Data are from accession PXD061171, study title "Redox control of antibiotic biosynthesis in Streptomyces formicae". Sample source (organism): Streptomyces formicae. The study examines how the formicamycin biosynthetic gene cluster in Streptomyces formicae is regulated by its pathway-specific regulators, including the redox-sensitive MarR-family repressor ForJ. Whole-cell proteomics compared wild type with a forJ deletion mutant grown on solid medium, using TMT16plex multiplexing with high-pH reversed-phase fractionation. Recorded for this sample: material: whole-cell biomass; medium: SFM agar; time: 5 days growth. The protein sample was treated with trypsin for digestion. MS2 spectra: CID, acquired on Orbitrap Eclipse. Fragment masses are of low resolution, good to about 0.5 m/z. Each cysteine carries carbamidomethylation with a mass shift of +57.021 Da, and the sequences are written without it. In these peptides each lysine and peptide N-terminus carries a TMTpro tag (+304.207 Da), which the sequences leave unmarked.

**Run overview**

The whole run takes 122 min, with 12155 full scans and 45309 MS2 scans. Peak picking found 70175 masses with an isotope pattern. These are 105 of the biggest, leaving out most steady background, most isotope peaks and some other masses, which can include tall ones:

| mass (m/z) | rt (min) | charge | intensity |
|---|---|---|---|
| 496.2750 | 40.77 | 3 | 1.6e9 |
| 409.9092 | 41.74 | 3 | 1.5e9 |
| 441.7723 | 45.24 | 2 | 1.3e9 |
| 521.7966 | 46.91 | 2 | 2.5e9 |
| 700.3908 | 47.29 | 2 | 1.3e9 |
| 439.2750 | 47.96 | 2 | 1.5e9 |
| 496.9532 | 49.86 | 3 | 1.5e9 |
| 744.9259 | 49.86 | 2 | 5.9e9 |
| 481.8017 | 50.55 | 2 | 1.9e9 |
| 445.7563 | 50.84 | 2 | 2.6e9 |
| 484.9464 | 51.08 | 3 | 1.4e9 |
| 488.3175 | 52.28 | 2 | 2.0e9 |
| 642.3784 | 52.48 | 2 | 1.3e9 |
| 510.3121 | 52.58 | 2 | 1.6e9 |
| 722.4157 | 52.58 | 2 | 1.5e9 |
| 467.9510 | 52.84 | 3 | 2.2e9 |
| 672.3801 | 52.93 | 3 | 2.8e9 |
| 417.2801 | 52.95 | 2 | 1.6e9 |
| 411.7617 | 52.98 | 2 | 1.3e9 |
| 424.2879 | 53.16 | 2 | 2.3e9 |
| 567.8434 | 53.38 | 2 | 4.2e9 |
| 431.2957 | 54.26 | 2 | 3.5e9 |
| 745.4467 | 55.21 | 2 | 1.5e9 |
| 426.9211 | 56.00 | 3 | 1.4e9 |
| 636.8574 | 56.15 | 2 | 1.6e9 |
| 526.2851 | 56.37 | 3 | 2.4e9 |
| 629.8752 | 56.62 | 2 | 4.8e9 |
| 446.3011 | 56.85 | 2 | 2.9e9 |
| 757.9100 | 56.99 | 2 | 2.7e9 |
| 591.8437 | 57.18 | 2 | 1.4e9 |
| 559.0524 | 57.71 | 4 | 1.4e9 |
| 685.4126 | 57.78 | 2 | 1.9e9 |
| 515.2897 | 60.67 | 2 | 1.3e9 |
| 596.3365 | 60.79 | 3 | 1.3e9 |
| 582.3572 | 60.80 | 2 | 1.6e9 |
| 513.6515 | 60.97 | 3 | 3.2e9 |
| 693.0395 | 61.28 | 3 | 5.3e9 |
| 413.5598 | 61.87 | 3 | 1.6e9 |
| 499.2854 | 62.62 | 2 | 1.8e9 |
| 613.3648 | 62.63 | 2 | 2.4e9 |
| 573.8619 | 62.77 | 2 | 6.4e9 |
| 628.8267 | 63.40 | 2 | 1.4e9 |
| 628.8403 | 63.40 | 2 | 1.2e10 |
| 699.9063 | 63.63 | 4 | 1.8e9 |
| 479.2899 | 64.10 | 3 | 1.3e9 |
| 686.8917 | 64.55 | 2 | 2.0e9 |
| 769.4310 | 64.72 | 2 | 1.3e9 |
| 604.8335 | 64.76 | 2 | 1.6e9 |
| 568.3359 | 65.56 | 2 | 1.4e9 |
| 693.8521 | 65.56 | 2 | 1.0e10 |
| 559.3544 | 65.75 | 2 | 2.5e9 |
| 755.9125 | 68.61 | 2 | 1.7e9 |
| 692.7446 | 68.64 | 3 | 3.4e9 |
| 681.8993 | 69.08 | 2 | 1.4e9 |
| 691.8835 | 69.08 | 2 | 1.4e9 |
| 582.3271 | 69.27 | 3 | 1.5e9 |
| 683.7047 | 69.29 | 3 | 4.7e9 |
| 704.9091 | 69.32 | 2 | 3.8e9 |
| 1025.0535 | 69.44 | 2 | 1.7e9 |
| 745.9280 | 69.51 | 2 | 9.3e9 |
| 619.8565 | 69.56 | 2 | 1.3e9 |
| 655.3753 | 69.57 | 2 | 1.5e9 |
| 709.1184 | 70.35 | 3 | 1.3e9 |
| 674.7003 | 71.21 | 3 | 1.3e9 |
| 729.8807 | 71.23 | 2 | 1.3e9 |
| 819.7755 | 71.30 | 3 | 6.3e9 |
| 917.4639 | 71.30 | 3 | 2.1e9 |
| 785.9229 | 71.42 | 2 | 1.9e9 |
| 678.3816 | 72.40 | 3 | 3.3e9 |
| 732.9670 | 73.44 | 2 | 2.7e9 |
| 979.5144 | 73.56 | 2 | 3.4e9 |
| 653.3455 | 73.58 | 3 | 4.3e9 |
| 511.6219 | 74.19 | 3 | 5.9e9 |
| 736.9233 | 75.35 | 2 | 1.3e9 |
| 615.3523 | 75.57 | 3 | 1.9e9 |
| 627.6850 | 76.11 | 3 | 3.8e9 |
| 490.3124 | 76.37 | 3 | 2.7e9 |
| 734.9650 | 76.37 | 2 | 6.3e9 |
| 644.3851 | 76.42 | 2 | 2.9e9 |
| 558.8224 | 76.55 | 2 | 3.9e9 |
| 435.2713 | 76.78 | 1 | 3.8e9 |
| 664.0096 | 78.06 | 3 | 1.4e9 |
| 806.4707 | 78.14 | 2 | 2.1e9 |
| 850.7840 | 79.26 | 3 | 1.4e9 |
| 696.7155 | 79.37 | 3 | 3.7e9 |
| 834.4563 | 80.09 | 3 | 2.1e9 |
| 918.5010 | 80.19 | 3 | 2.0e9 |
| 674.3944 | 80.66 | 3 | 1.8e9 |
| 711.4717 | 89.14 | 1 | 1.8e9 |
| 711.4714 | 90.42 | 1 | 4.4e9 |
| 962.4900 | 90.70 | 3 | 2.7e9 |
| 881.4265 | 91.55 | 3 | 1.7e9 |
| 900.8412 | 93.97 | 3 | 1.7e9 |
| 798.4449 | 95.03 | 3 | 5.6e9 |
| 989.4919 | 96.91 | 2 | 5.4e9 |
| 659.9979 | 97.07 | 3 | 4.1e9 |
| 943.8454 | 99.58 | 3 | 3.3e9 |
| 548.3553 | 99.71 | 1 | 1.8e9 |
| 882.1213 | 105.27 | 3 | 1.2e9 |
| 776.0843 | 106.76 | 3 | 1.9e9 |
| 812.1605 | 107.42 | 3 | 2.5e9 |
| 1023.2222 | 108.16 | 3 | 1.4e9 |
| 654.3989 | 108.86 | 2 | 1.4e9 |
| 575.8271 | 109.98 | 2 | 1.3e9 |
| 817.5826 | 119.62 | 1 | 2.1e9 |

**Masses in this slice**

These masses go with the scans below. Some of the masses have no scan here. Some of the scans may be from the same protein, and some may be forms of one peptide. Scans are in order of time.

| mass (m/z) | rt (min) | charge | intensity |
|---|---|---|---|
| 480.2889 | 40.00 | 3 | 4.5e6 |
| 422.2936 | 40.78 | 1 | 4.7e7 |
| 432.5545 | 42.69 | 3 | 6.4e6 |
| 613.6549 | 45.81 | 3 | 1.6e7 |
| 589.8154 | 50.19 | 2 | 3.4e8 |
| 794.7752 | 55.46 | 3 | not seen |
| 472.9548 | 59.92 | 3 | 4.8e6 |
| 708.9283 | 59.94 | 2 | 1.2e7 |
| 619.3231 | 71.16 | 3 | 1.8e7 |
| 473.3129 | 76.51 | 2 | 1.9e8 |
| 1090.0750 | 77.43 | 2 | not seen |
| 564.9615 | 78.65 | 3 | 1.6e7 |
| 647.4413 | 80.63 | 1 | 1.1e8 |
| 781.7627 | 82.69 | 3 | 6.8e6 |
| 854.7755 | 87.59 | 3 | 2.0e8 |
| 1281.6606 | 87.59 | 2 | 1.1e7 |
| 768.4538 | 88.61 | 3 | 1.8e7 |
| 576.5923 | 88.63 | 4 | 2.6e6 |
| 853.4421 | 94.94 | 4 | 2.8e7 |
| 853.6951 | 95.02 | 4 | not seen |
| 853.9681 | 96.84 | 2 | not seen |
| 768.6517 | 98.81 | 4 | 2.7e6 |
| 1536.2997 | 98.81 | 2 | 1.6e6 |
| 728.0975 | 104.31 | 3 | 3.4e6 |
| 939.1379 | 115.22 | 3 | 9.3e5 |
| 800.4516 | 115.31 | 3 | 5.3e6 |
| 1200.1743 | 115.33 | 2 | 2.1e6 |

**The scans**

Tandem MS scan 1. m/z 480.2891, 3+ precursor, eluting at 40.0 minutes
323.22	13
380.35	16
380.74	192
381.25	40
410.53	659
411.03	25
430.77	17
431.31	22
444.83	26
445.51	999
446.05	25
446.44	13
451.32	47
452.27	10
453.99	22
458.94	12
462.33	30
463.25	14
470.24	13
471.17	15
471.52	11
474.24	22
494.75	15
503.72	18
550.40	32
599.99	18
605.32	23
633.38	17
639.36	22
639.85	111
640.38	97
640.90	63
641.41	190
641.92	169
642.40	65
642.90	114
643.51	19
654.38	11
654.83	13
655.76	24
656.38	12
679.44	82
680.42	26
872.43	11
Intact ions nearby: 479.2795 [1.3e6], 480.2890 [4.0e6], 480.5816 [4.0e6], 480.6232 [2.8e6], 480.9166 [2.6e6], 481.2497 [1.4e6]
Peak assignments: 380.74 -> b4^2+, 445.51 -> b5^2+, 451.32 -> y1, 452.27 -> y1 isotope, 550.40 -> y2, 679.44 -> y3, 680.42 -> y3 isotope
ID: RSPDEVK
Posterior probability: 0.99

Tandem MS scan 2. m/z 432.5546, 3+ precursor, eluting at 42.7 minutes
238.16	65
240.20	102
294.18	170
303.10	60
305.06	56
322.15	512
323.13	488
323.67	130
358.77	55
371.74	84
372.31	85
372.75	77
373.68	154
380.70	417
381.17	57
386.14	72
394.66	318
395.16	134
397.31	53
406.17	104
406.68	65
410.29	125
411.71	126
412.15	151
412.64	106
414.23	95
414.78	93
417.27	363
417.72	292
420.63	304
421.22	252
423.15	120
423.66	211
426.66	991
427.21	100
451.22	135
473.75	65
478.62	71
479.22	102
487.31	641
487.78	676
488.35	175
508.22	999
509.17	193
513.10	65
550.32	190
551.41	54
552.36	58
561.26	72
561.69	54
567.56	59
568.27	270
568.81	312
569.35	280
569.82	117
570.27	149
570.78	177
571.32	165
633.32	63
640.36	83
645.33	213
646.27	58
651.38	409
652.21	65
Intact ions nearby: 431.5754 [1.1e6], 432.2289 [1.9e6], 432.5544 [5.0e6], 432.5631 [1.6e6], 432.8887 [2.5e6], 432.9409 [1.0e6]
Peak assignments: 322.15 -> y2, 373.68 -> y6^2+, 394.66 -> b4^2+, 423.15 -> b5^2+, 426.66 -> precursor-H2O^3+, 451.22 -> y3, 487.78 -> b6^2+, 508.22 -> y4, 509.17 -> y4 isotope, 550.32 -> b2, 551.41 -> b2 isotope, 561.26 -> b7^2+, 633.32 -> b3-H2O, 645.33 -> y5, 646.27 -> y5 isotope, 651.38 -> b3, 652.21 -> b3 isotope
ID: MNTHGEFR
Posterior probability: 0.99

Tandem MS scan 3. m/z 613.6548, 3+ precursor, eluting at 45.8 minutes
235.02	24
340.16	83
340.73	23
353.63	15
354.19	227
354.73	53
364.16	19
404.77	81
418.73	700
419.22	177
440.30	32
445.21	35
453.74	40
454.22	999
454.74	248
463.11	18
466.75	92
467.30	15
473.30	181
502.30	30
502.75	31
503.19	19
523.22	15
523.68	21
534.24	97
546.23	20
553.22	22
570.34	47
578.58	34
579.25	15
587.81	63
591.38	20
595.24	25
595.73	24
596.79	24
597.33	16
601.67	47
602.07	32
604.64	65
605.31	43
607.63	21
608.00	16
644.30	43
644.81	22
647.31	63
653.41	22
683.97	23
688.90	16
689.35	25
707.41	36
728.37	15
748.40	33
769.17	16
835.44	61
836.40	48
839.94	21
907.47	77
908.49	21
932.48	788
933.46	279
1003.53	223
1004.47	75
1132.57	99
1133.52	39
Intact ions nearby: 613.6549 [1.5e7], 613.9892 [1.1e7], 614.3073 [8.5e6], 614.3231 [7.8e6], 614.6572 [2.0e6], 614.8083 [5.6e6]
Peak assignments: 354.19 -> b4^2+, 419.22 -> b5^2+, 454.22 -> b6^2+, 466.75 -> y9^2+, 473.30 -> b2, 502.30 -> y10^2+, 534.24 -> y5, 570.34 -> b3, 587.81 -> b9-H2O^2+, 644.30 -> b10-H2O^2+, 647.31 -> y6, 653.41 -> b10^2+, 683.97 -> y13^2+, 707.41 -> b4, 748.40 -> y7, 835.44 -> y8, 907.47 -> b6, 908.49 -> b6 isotope, 932.48 -> y9, 933.46 -> y9 isotope, 1003.53 -> y10, 1132.57 -> y11, 1133.52 -> y11 isotope
ID: PAPHEAPSTLACAGR
Posterior probability: 0.99

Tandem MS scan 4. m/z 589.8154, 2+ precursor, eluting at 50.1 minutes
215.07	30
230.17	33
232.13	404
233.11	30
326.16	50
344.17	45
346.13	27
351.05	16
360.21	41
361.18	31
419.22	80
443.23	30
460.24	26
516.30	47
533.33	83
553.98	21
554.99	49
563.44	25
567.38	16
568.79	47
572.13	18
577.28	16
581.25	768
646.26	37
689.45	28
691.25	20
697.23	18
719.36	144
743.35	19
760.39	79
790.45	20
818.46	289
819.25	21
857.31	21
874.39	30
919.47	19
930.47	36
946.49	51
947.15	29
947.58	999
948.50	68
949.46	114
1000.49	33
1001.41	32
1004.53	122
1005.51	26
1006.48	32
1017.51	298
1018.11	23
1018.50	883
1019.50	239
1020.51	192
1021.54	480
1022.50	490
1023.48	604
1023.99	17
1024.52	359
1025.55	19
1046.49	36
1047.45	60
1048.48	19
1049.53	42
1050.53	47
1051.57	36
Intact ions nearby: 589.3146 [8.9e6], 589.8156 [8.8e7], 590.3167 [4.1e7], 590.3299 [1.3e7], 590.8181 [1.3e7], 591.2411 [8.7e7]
Peak assignments: 215.07 -> y2-NH3, 232.13 -> y2, 344.17 -> y3-NH3, 361.18 -> y3, 419.22 -> b1, 443.23 -> y4-NH3, 460.24 -> y4, 516.30 -> b2-NH3, 533.33 -> b2, 581.25 -> precursor-H2O^2+, 646.26 -> y5, 719.36 -> b3, 760.39 -> y6, 790.45 -> a4, 818.46 -> b4, 930.47 -> b5-NH3, 947.58 -> b5, 948.50 -> b5 isotope, 1004.53 -> b6, 1005.51 -> b6 isotope
ID: NNWVEGR
Posterior probability: 0.99

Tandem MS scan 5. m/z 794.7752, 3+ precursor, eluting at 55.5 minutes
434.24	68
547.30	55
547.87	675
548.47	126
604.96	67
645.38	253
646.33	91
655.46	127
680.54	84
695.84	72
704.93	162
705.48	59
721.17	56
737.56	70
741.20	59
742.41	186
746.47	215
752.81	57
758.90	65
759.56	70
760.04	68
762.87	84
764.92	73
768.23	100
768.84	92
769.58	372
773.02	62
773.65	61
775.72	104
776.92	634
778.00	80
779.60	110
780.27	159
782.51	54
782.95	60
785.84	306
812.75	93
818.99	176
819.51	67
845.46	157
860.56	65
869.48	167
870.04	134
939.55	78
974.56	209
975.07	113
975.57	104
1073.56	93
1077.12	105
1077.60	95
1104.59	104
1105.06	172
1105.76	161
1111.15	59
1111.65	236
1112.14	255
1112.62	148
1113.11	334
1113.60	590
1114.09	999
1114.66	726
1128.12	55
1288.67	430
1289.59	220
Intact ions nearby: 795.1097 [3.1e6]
Peak assignments: 434.24 -> b1, 547.30 -> b2, 547.87 -> b4^2+, 604.96 -> b6^2+, 645.38 -> y7, 646.33 -> y7 isotope, 655.46 -> b7^2+, 704.93 -> b8^2+, 746.47 -> y8, 769.58 -> b9^2+, 818.99 -> b10^2+, 845.46 -> y9, 860.56 -> b11-H2O^2+, 869.48 -> b11^2+, 974.56 -> y10, 975.07 -> y17^2+, 1073.56 -> y11, 1077.60 -> b4-NH3, 1105.06 -> b17^2+, 1288.67 -> y14, 1289.59 -> y14 isotope
ID: ELKDGGTVEVTPTSAGGR
Posterior probability: 0.99

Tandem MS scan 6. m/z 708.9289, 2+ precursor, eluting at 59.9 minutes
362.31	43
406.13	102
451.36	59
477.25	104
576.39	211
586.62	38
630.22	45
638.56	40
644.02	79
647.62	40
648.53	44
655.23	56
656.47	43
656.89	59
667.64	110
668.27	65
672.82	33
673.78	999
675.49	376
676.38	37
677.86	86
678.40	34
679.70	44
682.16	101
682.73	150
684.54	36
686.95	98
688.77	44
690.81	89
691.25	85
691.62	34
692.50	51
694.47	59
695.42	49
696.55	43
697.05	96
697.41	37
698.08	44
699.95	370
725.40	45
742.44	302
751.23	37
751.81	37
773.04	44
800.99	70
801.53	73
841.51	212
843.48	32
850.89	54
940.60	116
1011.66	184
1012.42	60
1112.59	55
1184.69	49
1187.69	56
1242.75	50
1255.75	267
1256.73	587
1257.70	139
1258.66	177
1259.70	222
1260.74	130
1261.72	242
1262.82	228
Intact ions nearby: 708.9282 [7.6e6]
Peak assignments: 477.25 -> b2, 576.39 -> b3, 675.49 -> b4, 676.38 -> b4 isotope, 699.95 -> precursor-H2O^2+, 725.40 -> y8-NH3, 742.44 -> y8, 841.51 -> y9, 843.48 -> b6, 940.60 -> y10, 1011.66 -> y11, 1242.75 -> b11
ID: TAVVPAAGLGTR
Posterior probability: 0.99

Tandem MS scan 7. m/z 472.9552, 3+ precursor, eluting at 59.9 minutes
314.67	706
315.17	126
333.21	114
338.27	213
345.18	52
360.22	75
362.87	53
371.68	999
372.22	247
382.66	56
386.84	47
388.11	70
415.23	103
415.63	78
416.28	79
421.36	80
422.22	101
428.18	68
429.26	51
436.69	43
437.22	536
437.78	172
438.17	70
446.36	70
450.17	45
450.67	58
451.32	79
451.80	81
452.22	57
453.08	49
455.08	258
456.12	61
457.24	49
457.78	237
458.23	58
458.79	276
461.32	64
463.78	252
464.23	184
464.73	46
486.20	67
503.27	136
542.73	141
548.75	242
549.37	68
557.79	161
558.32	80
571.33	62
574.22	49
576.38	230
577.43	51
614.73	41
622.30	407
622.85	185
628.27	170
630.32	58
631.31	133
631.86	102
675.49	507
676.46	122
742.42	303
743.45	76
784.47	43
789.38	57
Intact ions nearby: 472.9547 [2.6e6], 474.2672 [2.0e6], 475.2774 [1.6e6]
The same neutral mass as scan 6, at another charge and at about the same time. The peaks in common include scan 6's b3, b4 and y8.
Peak assignments: 315.17 -> y3-H2O, 333.21 -> y3, 371.68 -> y8^2+, 421.36 -> y9^2+, 422.22 -> b6^2+, 446.36 -> y4, 457.78 -> b7^2+, 503.27 -> y5, 558.32 -> b3-H2O, 576.38 -> b3, 577.43 -> b3 isotope, 622.30 -> b11^2+, 675.49 -> b4, 676.46 -> b4 isotope, 742.42 -> y8, 743.45 -> y8 isotope
ID: TAVVPAAGLGTR
Posterior probability: 0.99

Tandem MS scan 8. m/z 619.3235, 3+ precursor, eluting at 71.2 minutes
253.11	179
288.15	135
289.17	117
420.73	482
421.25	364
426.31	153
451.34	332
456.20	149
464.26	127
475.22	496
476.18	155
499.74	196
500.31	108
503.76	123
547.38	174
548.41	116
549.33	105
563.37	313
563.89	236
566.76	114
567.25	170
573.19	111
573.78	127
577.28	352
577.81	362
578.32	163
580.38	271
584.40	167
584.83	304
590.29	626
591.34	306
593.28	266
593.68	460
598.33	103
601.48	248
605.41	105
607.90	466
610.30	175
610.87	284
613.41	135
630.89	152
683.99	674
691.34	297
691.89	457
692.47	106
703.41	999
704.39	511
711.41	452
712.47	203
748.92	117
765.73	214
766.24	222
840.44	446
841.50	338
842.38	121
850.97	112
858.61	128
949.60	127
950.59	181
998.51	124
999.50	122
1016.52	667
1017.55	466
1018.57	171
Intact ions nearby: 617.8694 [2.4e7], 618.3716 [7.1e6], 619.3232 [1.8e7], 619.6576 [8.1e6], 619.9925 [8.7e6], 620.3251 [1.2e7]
Peak assignments: none made
ID: no reliable match

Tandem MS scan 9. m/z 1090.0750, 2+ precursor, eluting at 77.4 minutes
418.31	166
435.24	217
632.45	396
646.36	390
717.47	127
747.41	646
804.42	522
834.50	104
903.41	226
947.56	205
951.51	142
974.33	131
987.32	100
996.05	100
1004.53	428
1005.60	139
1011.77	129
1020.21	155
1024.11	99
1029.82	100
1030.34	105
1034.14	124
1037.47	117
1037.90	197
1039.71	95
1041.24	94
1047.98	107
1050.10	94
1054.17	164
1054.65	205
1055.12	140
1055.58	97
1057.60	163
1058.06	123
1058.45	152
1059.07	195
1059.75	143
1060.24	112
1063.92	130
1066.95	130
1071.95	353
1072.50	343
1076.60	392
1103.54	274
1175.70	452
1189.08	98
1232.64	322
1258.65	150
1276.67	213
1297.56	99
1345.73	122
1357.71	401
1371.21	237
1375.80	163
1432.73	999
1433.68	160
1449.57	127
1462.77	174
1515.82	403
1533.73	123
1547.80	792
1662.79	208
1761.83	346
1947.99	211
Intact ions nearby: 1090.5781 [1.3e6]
Peak assignments: 418.31 -> b1, 632.45 -> b3, 646.36 -> y6, 717.47 -> y7, 747.41 -> b4, 804.42 -> y8, 834.50 -> b5, 903.41 -> y9, 947.56 -> b6, 1004.53 -> y10, 1005.60 -> y10 isotope, 1076.60 -> b7, 1103.54 -> y11, 1175.70 -> b8, 1232.64 -> y12, 1258.65 -> b9-H2O, 1276.67 -> b9, 1345.73 -> y13, 1357.71 -> b10-H2O, 1375.80 -> b10, 1432.73 -> y14, 1433.68 -> y14 isotope, 1462.77 -> b11, 1515.82 -> b12-H2O, 1533.73 -> b12, 1547.80 -> y15, 1662.79 -> y16, 1761.83 -> y17, 1947.99 -> b16
ID: LVDDSLEVTVSAPTTDGR
Posterior probability: 0.99

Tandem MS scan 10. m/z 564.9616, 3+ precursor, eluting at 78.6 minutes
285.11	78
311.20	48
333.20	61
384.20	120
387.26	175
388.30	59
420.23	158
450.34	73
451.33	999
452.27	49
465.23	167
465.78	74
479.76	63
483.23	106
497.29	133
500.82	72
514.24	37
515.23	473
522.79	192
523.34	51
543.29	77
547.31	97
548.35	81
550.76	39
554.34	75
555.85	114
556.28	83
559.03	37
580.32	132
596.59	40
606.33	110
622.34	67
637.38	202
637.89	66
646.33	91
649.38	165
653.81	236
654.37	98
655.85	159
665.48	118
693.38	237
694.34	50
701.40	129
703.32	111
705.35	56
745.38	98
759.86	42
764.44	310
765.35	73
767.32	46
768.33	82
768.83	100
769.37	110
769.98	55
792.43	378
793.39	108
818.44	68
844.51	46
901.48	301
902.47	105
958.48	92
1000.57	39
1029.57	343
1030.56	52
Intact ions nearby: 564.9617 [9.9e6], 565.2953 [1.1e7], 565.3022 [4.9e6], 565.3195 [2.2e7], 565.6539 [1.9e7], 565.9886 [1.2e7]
Peak assignments: 387.26 -> y3, 388.30 -> y3 isotope, 420.23 -> b1, 451.33 -> y7^2+, 465.23 -> b5^2+, 500.82 -> y8^2+, 522.79 -> b6^2+, 580.32 -> b2, 637.38 -> y10^2+, 649.38 -> y5, 653.81 -> b8^2+, 693.38 -> b3, 703.32 -> b9^2+, 759.86 -> b10^2+, 764.44 -> y6, 765.35 -> y6 isotope, 792.43 -> b4, 793.39 -> b4 isotope, 901.48 -> y7, 902.47 -> y7 isotope, 1000.57 -> y8
ID: DCLVHDFDVLR
Posterior probability: 0.99

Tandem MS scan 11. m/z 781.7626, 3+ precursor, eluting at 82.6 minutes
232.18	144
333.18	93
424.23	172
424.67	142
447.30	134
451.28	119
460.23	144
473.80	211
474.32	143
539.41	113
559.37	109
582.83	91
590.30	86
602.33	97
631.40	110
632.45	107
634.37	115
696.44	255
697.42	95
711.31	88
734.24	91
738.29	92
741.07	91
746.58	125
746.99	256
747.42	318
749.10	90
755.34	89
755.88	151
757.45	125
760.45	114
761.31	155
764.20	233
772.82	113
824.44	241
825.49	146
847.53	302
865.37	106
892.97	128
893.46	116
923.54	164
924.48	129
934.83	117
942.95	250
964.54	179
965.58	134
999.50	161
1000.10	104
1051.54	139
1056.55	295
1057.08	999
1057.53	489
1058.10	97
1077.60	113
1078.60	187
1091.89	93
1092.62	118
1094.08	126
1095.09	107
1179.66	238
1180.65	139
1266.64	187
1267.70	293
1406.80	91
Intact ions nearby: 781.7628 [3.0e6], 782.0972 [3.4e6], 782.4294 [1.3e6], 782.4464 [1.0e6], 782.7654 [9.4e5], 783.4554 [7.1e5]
Peak assignments: 232.18 -> y2, 447.30 -> b2, 460.23 -> y4, 559.37 -> y5, 590.30 -> y11^2+, 602.33 -> b10-H2O^2+, 631.40 -> b4, 696.44 -> y6, 697.42 -> y6 isotope, 760.45 -> b5-H2O or b13^2+, 824.44 -> y7, 825.49 -> y7 isotope, 847.53 -> b6-H2O, 865.37 -> b6, 892.97 -> b15^2+, 923.54 -> y8, 964.54 -> b7, 965.58 -> b7 isotope, 1051.54 -> y9, 1056.55 -> b18^2+, 1077.60 -> b8, 1179.66 -> y11, 1180.65 -> y11 isotope, 1266.64 -> y12
ID: AAPSFSVISGAQVQHVLDGR
Posterior probability: 0.99

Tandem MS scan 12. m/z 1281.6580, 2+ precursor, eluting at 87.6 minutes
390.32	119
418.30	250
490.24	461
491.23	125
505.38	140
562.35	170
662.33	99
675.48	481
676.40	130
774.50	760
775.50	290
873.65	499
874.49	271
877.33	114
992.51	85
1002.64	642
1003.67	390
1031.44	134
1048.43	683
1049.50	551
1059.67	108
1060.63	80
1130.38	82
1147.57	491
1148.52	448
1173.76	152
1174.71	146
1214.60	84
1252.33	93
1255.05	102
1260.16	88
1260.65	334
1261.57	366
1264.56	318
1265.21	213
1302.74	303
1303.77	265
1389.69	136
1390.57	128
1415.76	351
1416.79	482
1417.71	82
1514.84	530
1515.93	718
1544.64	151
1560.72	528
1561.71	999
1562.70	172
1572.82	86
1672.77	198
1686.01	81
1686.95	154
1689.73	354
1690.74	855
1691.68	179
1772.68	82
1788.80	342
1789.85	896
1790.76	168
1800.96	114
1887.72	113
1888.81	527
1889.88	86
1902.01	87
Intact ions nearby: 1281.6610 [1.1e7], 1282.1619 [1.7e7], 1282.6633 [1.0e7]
Peak assignments: 390.32 -> a1, 418.30 -> b1, 490.24 -> y3, 491.23 -> y3 isotope, 505.38 -> b2, 562.35 -> b3, 662.33 -> y5, 675.48 -> b4, 676.40 -> b4 isotope, 774.50 -> b5, 775.50 -> b5 isotope, 873.65 -> b6, 874.49 -> b6 isotope, 877.33 -> y7, 1002.64 -> b7, 1003.67 -> b7 isotope, 1031.44 -> y9-NH3, 1048.43 -> y9, 1049.50 -> y9 isotope, 1059.67 -> b8, 1060.63 -> b8 isotope, 1147.57 -> y10, 1148.52 -> y10 isotope, 1173.76 -> b9, 1260.65 -> y11, 1302.74 -> b10, 1303.77 -> b10 isotope, 1389.69 -> y12, 1390.57 -> y12 isotope, 1415.76 -> b11, 1514.84 -> b12, 1560.72 -> y14, 1672.77 -> y15-NH3, 1686.01 -> b14, 1689.73 -> y15, 1788.80 -> y16
ID: ISGLVVEGNEIVGNNTGDWER
Posterior probability: 0.99

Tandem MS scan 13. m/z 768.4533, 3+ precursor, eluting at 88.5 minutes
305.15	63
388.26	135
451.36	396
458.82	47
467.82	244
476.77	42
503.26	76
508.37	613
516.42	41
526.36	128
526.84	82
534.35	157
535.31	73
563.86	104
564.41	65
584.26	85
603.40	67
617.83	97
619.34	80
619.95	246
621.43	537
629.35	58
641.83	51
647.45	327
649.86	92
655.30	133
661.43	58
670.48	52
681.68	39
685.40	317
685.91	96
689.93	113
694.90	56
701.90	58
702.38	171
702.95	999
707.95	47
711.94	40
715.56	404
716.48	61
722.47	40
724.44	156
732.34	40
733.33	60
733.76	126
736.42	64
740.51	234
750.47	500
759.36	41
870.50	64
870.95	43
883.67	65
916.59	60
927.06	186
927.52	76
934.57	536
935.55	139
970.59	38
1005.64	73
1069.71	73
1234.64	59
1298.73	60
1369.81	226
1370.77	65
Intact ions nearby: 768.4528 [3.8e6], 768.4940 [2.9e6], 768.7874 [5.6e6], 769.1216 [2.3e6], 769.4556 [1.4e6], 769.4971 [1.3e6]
Peak assignments: 451.36 -> y1, 467.82 -> y6^2+, 563.86 -> b9^2+, 564.41 -> y2, 603.40 -> y3-H2O, 617.83 -> y10^2+, 621.43 -> y3, 649.86 -> b11^2+, 685.40 -> b12^2+, 701.90 -> y12-H2O^2+, 715.56 -> b4, 716.48 -> b4 isotope, 733.76 -> b13^2+, 736.42 -> y4, 870.50 -> b16^2+, 883.67 -> b6, 916.59 -> y6-H2O, 927.06 -> b17^2+, 934.57 -> y6, 935.55 -> y6 isotope, 970.59 -> b7, 1005.64 -> y7, 1069.71 -> b8, 1234.64 -> y10, 1298.73 -> b11, 1369.81 -> b12, 1370.77 -> b12 isotope
ID: IIALPASVGGDAPTDGLK
Posterior probability: 0.99

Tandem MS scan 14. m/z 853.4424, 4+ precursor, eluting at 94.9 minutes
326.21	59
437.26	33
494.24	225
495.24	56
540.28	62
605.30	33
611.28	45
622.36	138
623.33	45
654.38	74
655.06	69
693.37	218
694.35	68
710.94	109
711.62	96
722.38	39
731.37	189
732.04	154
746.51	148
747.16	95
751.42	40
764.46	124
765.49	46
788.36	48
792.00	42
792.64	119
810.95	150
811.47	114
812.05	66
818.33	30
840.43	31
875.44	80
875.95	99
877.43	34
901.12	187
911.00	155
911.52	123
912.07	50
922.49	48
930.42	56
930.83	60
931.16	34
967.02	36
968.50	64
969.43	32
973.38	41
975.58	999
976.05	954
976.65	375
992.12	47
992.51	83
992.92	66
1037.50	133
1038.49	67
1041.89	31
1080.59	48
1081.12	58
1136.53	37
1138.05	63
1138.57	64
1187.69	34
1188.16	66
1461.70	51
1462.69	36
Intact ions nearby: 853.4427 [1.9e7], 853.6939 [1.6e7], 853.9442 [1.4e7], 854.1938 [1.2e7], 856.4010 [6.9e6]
Peak assignments: 437.26 -> y3, 494.24 -> y4, 495.24 -> y4 isotope, 605.30 -> y5-NH3, 622.36 -> y5, 623.33 -> y5 isotope, 654.38 -> b10^2+, 693.37 -> y6, 694.35 -> y6 isotope, 710.94 -> b11^2+, 731.37 -> y14^2+, 746.51 -> b12^2+, 764.46 -> y7, 765.49 -> y7 isotope, 810.95 -> b13^2+, 875.95 -> b14^2+, 911.00 -> b15^2+, 922.49 -> y9, 975.58 -> b16^2+, 1037.50 -> y10, 1038.49 -> y10 isotope, 1136.53 -> y11, 1187.69 -> b20^2+, 1461.70 -> y14, 1462.69 -> y14 isotope
ID: VAIGNLAHQVLAEEAEPLDVDASAAQGFDR
Posterior probability: 0.99

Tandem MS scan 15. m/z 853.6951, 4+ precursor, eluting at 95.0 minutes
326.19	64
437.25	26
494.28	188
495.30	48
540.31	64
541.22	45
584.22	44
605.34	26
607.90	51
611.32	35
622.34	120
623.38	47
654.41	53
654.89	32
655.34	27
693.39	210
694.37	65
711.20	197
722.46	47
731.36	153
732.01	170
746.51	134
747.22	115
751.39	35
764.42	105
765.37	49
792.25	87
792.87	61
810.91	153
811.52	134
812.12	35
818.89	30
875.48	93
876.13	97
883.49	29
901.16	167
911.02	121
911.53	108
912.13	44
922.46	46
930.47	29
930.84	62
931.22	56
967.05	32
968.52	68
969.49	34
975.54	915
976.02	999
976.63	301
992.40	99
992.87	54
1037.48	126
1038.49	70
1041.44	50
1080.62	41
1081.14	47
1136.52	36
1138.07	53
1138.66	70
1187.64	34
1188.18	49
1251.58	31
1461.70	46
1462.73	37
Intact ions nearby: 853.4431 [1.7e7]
Peak assignments: 437.25 -> y3, 494.28 -> y4, 495.30 -> y4 isotope, 605.34 -> y5-NH3, 622.34 -> y5, 623.38 -> y5 isotope, 654.41 -> b10^2+, 693.39 -> y6, 694.37 -> y6 isotope, 711.20 -> b11^2+, 731.36 -> y14^2+, 746.51 -> b12^2+, 764.42 -> y7, 765.37 -> y7 isotope, 810.91 -> b13^2+, 875.48 -> b14^2+, 911.02 -> b15^2+, 922.46 -> y9, 976.02 -> b16^2+, 1037.48 -> y10, 1038.49 -> y10 isotope, 1136.52 -> y11, 1138.07 -> b19^2+, 1187.64 -> b20^2+, 1251.58 -> y12, 1461.70 -> y14, 1462.73 -> y14 isotope
ID: VAIGNLAHQVLAEEAEPLDVDASAAQGFDR via the M+1 peak
Posterior probability: 0.99

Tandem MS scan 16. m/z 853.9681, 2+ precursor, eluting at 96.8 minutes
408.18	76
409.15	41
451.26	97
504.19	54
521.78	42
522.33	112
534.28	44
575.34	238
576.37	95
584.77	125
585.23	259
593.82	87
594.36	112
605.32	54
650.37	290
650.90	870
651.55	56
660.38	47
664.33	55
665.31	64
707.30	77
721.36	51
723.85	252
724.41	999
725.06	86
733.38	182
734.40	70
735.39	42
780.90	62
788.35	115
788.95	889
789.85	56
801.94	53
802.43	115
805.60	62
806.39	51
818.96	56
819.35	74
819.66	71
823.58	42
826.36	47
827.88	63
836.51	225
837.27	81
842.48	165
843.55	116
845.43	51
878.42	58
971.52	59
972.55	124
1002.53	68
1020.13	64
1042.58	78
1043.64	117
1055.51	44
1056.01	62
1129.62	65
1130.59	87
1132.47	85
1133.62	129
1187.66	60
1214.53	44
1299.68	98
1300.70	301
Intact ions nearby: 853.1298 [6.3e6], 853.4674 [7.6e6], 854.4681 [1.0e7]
Peak assignments: 408.18 -> y3, 504.19 -> b2, 575.34 -> b3, 576.37 -> b3 isotope, 665.31 -> y6, 842.48 -> b6, 843.55 -> b6 isotope, 971.52 -> b7, 1042.58 -> b8, 1129.62 -> b9, 1132.47 -> y11, 1299.68 -> b11
ID: QAAPAVEASGLFEL
Posterior probability: 0.90

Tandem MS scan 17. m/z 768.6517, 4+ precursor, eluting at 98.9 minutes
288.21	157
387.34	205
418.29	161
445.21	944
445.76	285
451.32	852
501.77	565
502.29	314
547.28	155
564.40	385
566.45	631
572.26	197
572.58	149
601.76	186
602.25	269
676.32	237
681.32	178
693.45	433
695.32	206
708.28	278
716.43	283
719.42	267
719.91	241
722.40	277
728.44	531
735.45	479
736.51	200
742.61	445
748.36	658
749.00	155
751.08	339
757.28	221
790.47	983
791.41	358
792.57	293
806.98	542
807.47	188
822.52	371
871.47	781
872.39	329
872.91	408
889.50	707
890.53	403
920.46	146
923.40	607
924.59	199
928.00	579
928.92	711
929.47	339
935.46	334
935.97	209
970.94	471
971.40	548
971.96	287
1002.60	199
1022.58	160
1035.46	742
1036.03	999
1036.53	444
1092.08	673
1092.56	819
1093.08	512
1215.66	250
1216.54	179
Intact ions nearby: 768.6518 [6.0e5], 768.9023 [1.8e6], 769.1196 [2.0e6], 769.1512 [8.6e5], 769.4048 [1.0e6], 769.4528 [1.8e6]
Peak assignments: 288.21 -> y2, 387.34 -> y3, 418.29 -> b1, 547.28 -> b2, 572.26 -> y5, 676.32 -> b3, 735.45 -> y6, 736.51 -> y6 isotope, 757.28 -> y13^2+, 790.47 -> b4, 791.41 -> b4 isotope, 822.52 -> y7, 872.91 -> b14^2+, 889.50 -> b5, 890.53 -> b5 isotope, 923.40 -> y8, 924.59 -> y8 isotope, 928.92 -> b15^2+, 935.46 -> y17^2+, 971.40 -> y18^2+, 1002.60 -> b6, 1035.46 -> y19^2+, 1092.08 -> y20^2+, 1215.66 -> y10, 1216.54 -> y10 isotope
ID: IEENVLEANDGAALIYETSYNAVIR
Posterior probability: 0.99

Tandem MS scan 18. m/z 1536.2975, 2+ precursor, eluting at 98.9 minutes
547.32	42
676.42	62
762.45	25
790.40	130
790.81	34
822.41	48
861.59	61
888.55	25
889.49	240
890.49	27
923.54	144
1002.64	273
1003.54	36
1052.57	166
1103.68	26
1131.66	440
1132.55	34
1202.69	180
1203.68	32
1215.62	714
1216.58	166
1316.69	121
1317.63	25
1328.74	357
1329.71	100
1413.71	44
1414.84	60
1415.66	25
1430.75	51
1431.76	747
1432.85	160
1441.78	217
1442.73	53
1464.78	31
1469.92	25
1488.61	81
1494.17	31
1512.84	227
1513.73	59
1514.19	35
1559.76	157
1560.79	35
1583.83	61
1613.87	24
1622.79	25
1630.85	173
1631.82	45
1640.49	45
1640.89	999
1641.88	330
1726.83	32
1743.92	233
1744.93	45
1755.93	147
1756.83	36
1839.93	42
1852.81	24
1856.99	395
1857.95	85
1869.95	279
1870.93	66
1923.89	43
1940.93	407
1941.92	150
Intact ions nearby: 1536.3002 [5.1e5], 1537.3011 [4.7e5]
Same neutral mass as scan 17, at another charge and at about the same time. Shared peaks include scan 17's b2, b3, b4, b5, b6, y7, y8 and y10.
Peak assignments: 547.32 -> b2, 676.42 -> b3, 762.45 -> a4, 790.40 -> b4, 822.41 -> y7, 861.59 -> a5, 889.49 -> b5, 890.49 -> b5 isotope, 923.54 -> y8, 1002.64 -> b6, 1003.54 -> b6 isotope, 1052.57 -> y9, 1103.68 -> a7, 1131.66 -> b7, 1132.55 -> b7 isotope, 1202.69 -> b8, 1203.68 -> b8 isotope, 1215.62 -> y10, 1216.58 -> y10 isotope, 1316.69 -> b9, 1317.63 -> b9 isotope, 1328.74 -> y11, 1329.71 -> y11 isotope, 1413.71 -> b10-H2O, 1414.84 -> b10-NH3, 1415.66 -> b10-NH3 isotope, 1431.76 -> b10, 1432.85 -> b10 isotope, 1441.78 -> y12, 1442.73 -> y12 isotope, 1488.61 -> b11, 1512.84 -> y13, 1513.73 -> y13 isotope, 1559.76 -> b12, 1560.79 -> b12 isotope, 1583.83 -> y14, 1613.87 -> b13-NH3, 1622.79 -> y15-H2O, 1630.85 -> b13, 1631.82 -> b13 isotope, 1640.89 -> y15, 1641.88 -> y15 isotope, 1726.83 -> b14-NH3, 1743.92 -> b14, 1744.93 -> b14 isotope, 1755.93 -> y16, 1756.83 -> y16 isotope, 1839.93 -> b15-NH3, 1856.99 -> b15, 1857.95 -> b15 isotope, 1869.95 -> y17, 1870.93 -> y17 isotope, 1923.89 -> y18-NH3, 1940.93 -> y18, 1941.92 -> y18 isotope
ID: IEENVLEANDGAALIYETSYNAVIR
Posterior probability: 0.99

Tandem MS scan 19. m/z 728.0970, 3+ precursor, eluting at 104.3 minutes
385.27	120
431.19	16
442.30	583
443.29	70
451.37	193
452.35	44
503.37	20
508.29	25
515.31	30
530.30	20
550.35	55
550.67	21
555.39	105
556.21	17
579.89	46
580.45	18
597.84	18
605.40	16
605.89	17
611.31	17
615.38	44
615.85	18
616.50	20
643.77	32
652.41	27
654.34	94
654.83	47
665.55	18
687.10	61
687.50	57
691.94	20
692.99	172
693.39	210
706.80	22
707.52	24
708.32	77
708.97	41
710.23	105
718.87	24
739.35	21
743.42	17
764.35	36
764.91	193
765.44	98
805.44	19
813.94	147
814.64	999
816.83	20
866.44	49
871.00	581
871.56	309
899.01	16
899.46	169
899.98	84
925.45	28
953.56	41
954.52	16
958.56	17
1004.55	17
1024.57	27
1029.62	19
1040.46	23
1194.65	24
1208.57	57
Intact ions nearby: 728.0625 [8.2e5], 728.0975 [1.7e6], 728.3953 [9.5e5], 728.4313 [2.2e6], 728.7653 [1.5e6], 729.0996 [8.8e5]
Peak assignments: 385.27 -> y3, 442.30 -> y4, 443.29 -> y4 isotope, 503.37 -> b2, 555.39 -> y5, 556.21 -> y5 isotope, 579.89 -> b9^2+, 615.38 -> b10^2+, 654.34 -> y6, 708.32 -> b12^2+, 764.91 -> b13^2+, 814.64 -> b14^2+, 871.00 -> b15^2+, 899.46 -> b16^2+, 953.56 -> y9, 954.52 -> y9 isotope, 958.56 -> b7, 1024.57 -> y10, 1029.62 -> b8
ID: VVLGGDLAEAGELVLGPIR
Posterior probability: 0.90

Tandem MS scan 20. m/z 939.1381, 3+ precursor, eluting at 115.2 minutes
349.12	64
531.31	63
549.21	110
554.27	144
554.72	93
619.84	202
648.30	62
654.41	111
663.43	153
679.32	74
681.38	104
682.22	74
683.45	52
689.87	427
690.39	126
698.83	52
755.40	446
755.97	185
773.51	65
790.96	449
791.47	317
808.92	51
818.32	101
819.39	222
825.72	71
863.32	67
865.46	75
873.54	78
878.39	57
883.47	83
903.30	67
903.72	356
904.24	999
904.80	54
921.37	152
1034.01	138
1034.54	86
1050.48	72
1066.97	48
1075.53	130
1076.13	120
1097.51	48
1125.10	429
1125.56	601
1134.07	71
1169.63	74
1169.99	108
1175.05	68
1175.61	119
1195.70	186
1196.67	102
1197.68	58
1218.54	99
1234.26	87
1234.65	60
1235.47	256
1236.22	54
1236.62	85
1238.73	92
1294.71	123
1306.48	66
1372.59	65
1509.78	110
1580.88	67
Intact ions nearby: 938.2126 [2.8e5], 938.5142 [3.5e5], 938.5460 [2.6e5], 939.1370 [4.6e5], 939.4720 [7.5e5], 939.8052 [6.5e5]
Peak assignments: 349.12 -> y3, 531.31 -> y5-H2O, 549.21 -> y5, 619.84 -> b8^2+, 648.30 -> y6, 663.43 -> b9^2+, 698.83 -> b10^2+, 755.40 -> b11^2+, 790.96 -> b12^2+, 818.32 -> y8-H2O, 819.39 -> b13^2+ or y8-NH3, 883.47 -> b14^2+, 1034.01 -> b17^2+, 1050.48 -> y10, 1075.53 -> b18-H2O^2+, 1125.10 -> b19-H2O^2+, 1125.56 -> b7, 1134.07 -> b19^2+, 1169.99 -> b20^2+, 1234.26 -> b21^2+, 1235.47 -> y12, 1238.73 -> b8, 1306.48 -> y13, 1509.78 -> b11, 1580.88 -> b12
ID: DTFAWTVLSALAGQVDSTVAEDNT
Posterior probability: 0.90

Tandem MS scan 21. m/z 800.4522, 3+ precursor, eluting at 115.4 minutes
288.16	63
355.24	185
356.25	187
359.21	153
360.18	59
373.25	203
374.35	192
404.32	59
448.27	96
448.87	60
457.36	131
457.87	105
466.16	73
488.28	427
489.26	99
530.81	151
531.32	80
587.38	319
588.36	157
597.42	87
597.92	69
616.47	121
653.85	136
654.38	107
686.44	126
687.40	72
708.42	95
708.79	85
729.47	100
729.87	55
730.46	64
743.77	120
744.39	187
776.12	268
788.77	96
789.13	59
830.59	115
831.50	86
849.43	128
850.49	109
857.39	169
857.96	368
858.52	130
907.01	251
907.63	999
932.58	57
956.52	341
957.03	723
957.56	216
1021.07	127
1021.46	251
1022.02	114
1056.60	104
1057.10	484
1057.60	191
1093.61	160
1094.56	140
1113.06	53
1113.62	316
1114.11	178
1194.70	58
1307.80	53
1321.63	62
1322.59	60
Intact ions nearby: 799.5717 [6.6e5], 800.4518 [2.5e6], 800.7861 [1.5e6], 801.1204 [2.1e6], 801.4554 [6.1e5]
Peak assignments: 288.16 -> y2, 359.21 -> y3, 404.32 -> b1, 488.28 -> y4, 489.26 -> y4 isotope, 587.38 -> y5, 616.47 -> b3, 653.85 -> b9^2+, 686.44 -> y6, 687.40 -> y6 isotope, 729.47 -> b4, 776.12 -> b11^2+, 830.59 -> b5, 849.43 -> y7, 857.96 -> b12^2+, 907.01 -> b13^2+, 957.03 -> b14^2+, 1021.46 -> b15^2+, 1056.60 -> b16^2+, 1093.61 -> y9, 1094.56 -> y9 isotope, 1113.62 -> b17^2+, 1321.63 -> y11, 1322.59 -> y11 isotope
ID: VLVLTTFDLDEYVVEALR
Posterior probability: 0.99

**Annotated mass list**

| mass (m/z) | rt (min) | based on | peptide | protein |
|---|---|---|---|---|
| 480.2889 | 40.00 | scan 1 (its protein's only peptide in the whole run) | RSPDEVK | Isoprenyl transferase (A0A291Q7P7) (rests on one peptide) |
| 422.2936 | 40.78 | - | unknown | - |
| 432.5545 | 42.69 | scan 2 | MNTHGEFR | UTP--glucose-1-phosphate uridylyltransferase (A0A291Q2M0) |
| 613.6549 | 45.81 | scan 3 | PAPHEAPSTLACAGR | UTP--glucose-1-phosphate uridylyltransferase (A0A291Q2M0) |
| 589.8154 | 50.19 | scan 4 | NNWVEGR | Lipoprotein (A0A291Q0Z9) |
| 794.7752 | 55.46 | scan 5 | ELKDGGTVEVTPTSAGGR | N-acetylmannosamine kinase (A0A291QHB2) |
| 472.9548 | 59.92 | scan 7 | TAVVPAAGLGTR | UTP--glucose-1-phosphate uridylyltransferase (A0A291Q2M0) |
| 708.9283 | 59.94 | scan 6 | TAVVPAAGLGTR | UTP--glucose-1-phosphate uridylyltransferase (A0A291Q2M0) |
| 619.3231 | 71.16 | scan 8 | unknown | - |
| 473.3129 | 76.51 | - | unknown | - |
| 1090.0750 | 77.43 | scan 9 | LVDDSLEVTVSAPTTDGR | Serine-protein kinase RsbW (A0A291QF10) |
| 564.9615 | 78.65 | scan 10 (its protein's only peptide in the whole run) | DCLVHDFDVLR | Myo-inositol 2-dehydrogenase (A0A291QIW0) (rests on one peptide) |
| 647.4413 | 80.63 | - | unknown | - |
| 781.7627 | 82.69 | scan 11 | AAPSFSVISGAQVQHVLDGR | Ornithine cyclodeaminase (A0A291QAB3) |
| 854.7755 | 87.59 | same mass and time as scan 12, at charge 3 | ISGLVVEGNEIVGNNTGDWER | Lipoprotein (A0A291Q0Z9) |
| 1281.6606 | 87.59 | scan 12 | ISGLVVEGNEIVGNNTGDWER | Lipoprotein (A0A291Q0Z9) |
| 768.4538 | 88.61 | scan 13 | IIALPASVGGDAPTDGLK | Ornithine cyclodeaminase (A0A291QAB3) |
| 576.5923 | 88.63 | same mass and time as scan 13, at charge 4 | IIALPASVGGDAPTDGLK | Ornithine cyclodeaminase (A0A291QAB3) |
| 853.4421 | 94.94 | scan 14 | VAIGNLAHQVLAEEAEPLDVDASAAQGFDR | N-acetylmannosamine kinase (A0A291QHB2) |
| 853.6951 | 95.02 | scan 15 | VAIGNLAHQVLAEEAEPLDVDASAAQGFDR via the M+1 peak | N-acetylmannosamine kinase (A0A291QHB2) |
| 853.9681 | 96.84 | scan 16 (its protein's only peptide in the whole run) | QAAPAVEASGLFEL | Uncharacterized protein (A0A291Q7W6) (rests on one peptide) |
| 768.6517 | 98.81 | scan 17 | IEENVLEANDGAALIYETSYNAVIR | Lipoprotein (A0A291Q0Z9) |
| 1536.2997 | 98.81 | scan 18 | IEENVLEANDGAALIYETSYNAVIR | Lipoprotein (A0A291Q0Z9) |
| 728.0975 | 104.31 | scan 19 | VVLGGDLAEAGELVLGPIR | N-acetylmannosamine kinase (A0A291QHB2) |
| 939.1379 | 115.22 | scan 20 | DTFAWTVLSALAGQVDSTVAEDNT | Serine-protein kinase RsbW (A0A291QF10) |
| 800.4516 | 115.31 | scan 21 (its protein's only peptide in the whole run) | VLVLTTFDLDEYVVEALR | Response regulator transcription factor (A0ABY3WPU1) (rests on one peptide) |
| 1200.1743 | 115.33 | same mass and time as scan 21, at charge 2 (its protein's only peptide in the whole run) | VLVLTTFDLDEYVVEALR | Response regulator transcription factor (A0ABY3WPU1) (rests on one peptide) |

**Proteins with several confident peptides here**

- Scans 2, 3, 6 and 7: 3 peptides of UTP--glucose-1-phosphate uridylyltransferase (KY5_0696c, A0A291Q2M0). These scans cover residues 1-20 and 197-211 of its 303 residues.
- Scans 4, 12, 17 and 18: 3 peptides of Lipoprotein (KY5_0159c, A0A291Q0Z9). These scans cover residues 210-230, 275-299 and 306-312 of its 513 residues.
- Scans 5, 14, 15 and 19: 3 peptides of N-acetylmannosamine kinase (KY5_6182, A0A291QHB2). These scans cover residues 50-67, 93-122 and 324-342 of its 399 residues.
- Scans 9 and 20: 2 peptides of Serine-protein kinase RsbW (KY5_5372c, A0A291QF10). These scans cover residues 76-93 and 98-121 of its 137 residues.
- Scans 11 and 13: 2 peptides of Ornithine cyclodeaminase (KY5_3448c, A0A291QAB3). These scans cover residues 6-25 and 63-80 of its 345 residues.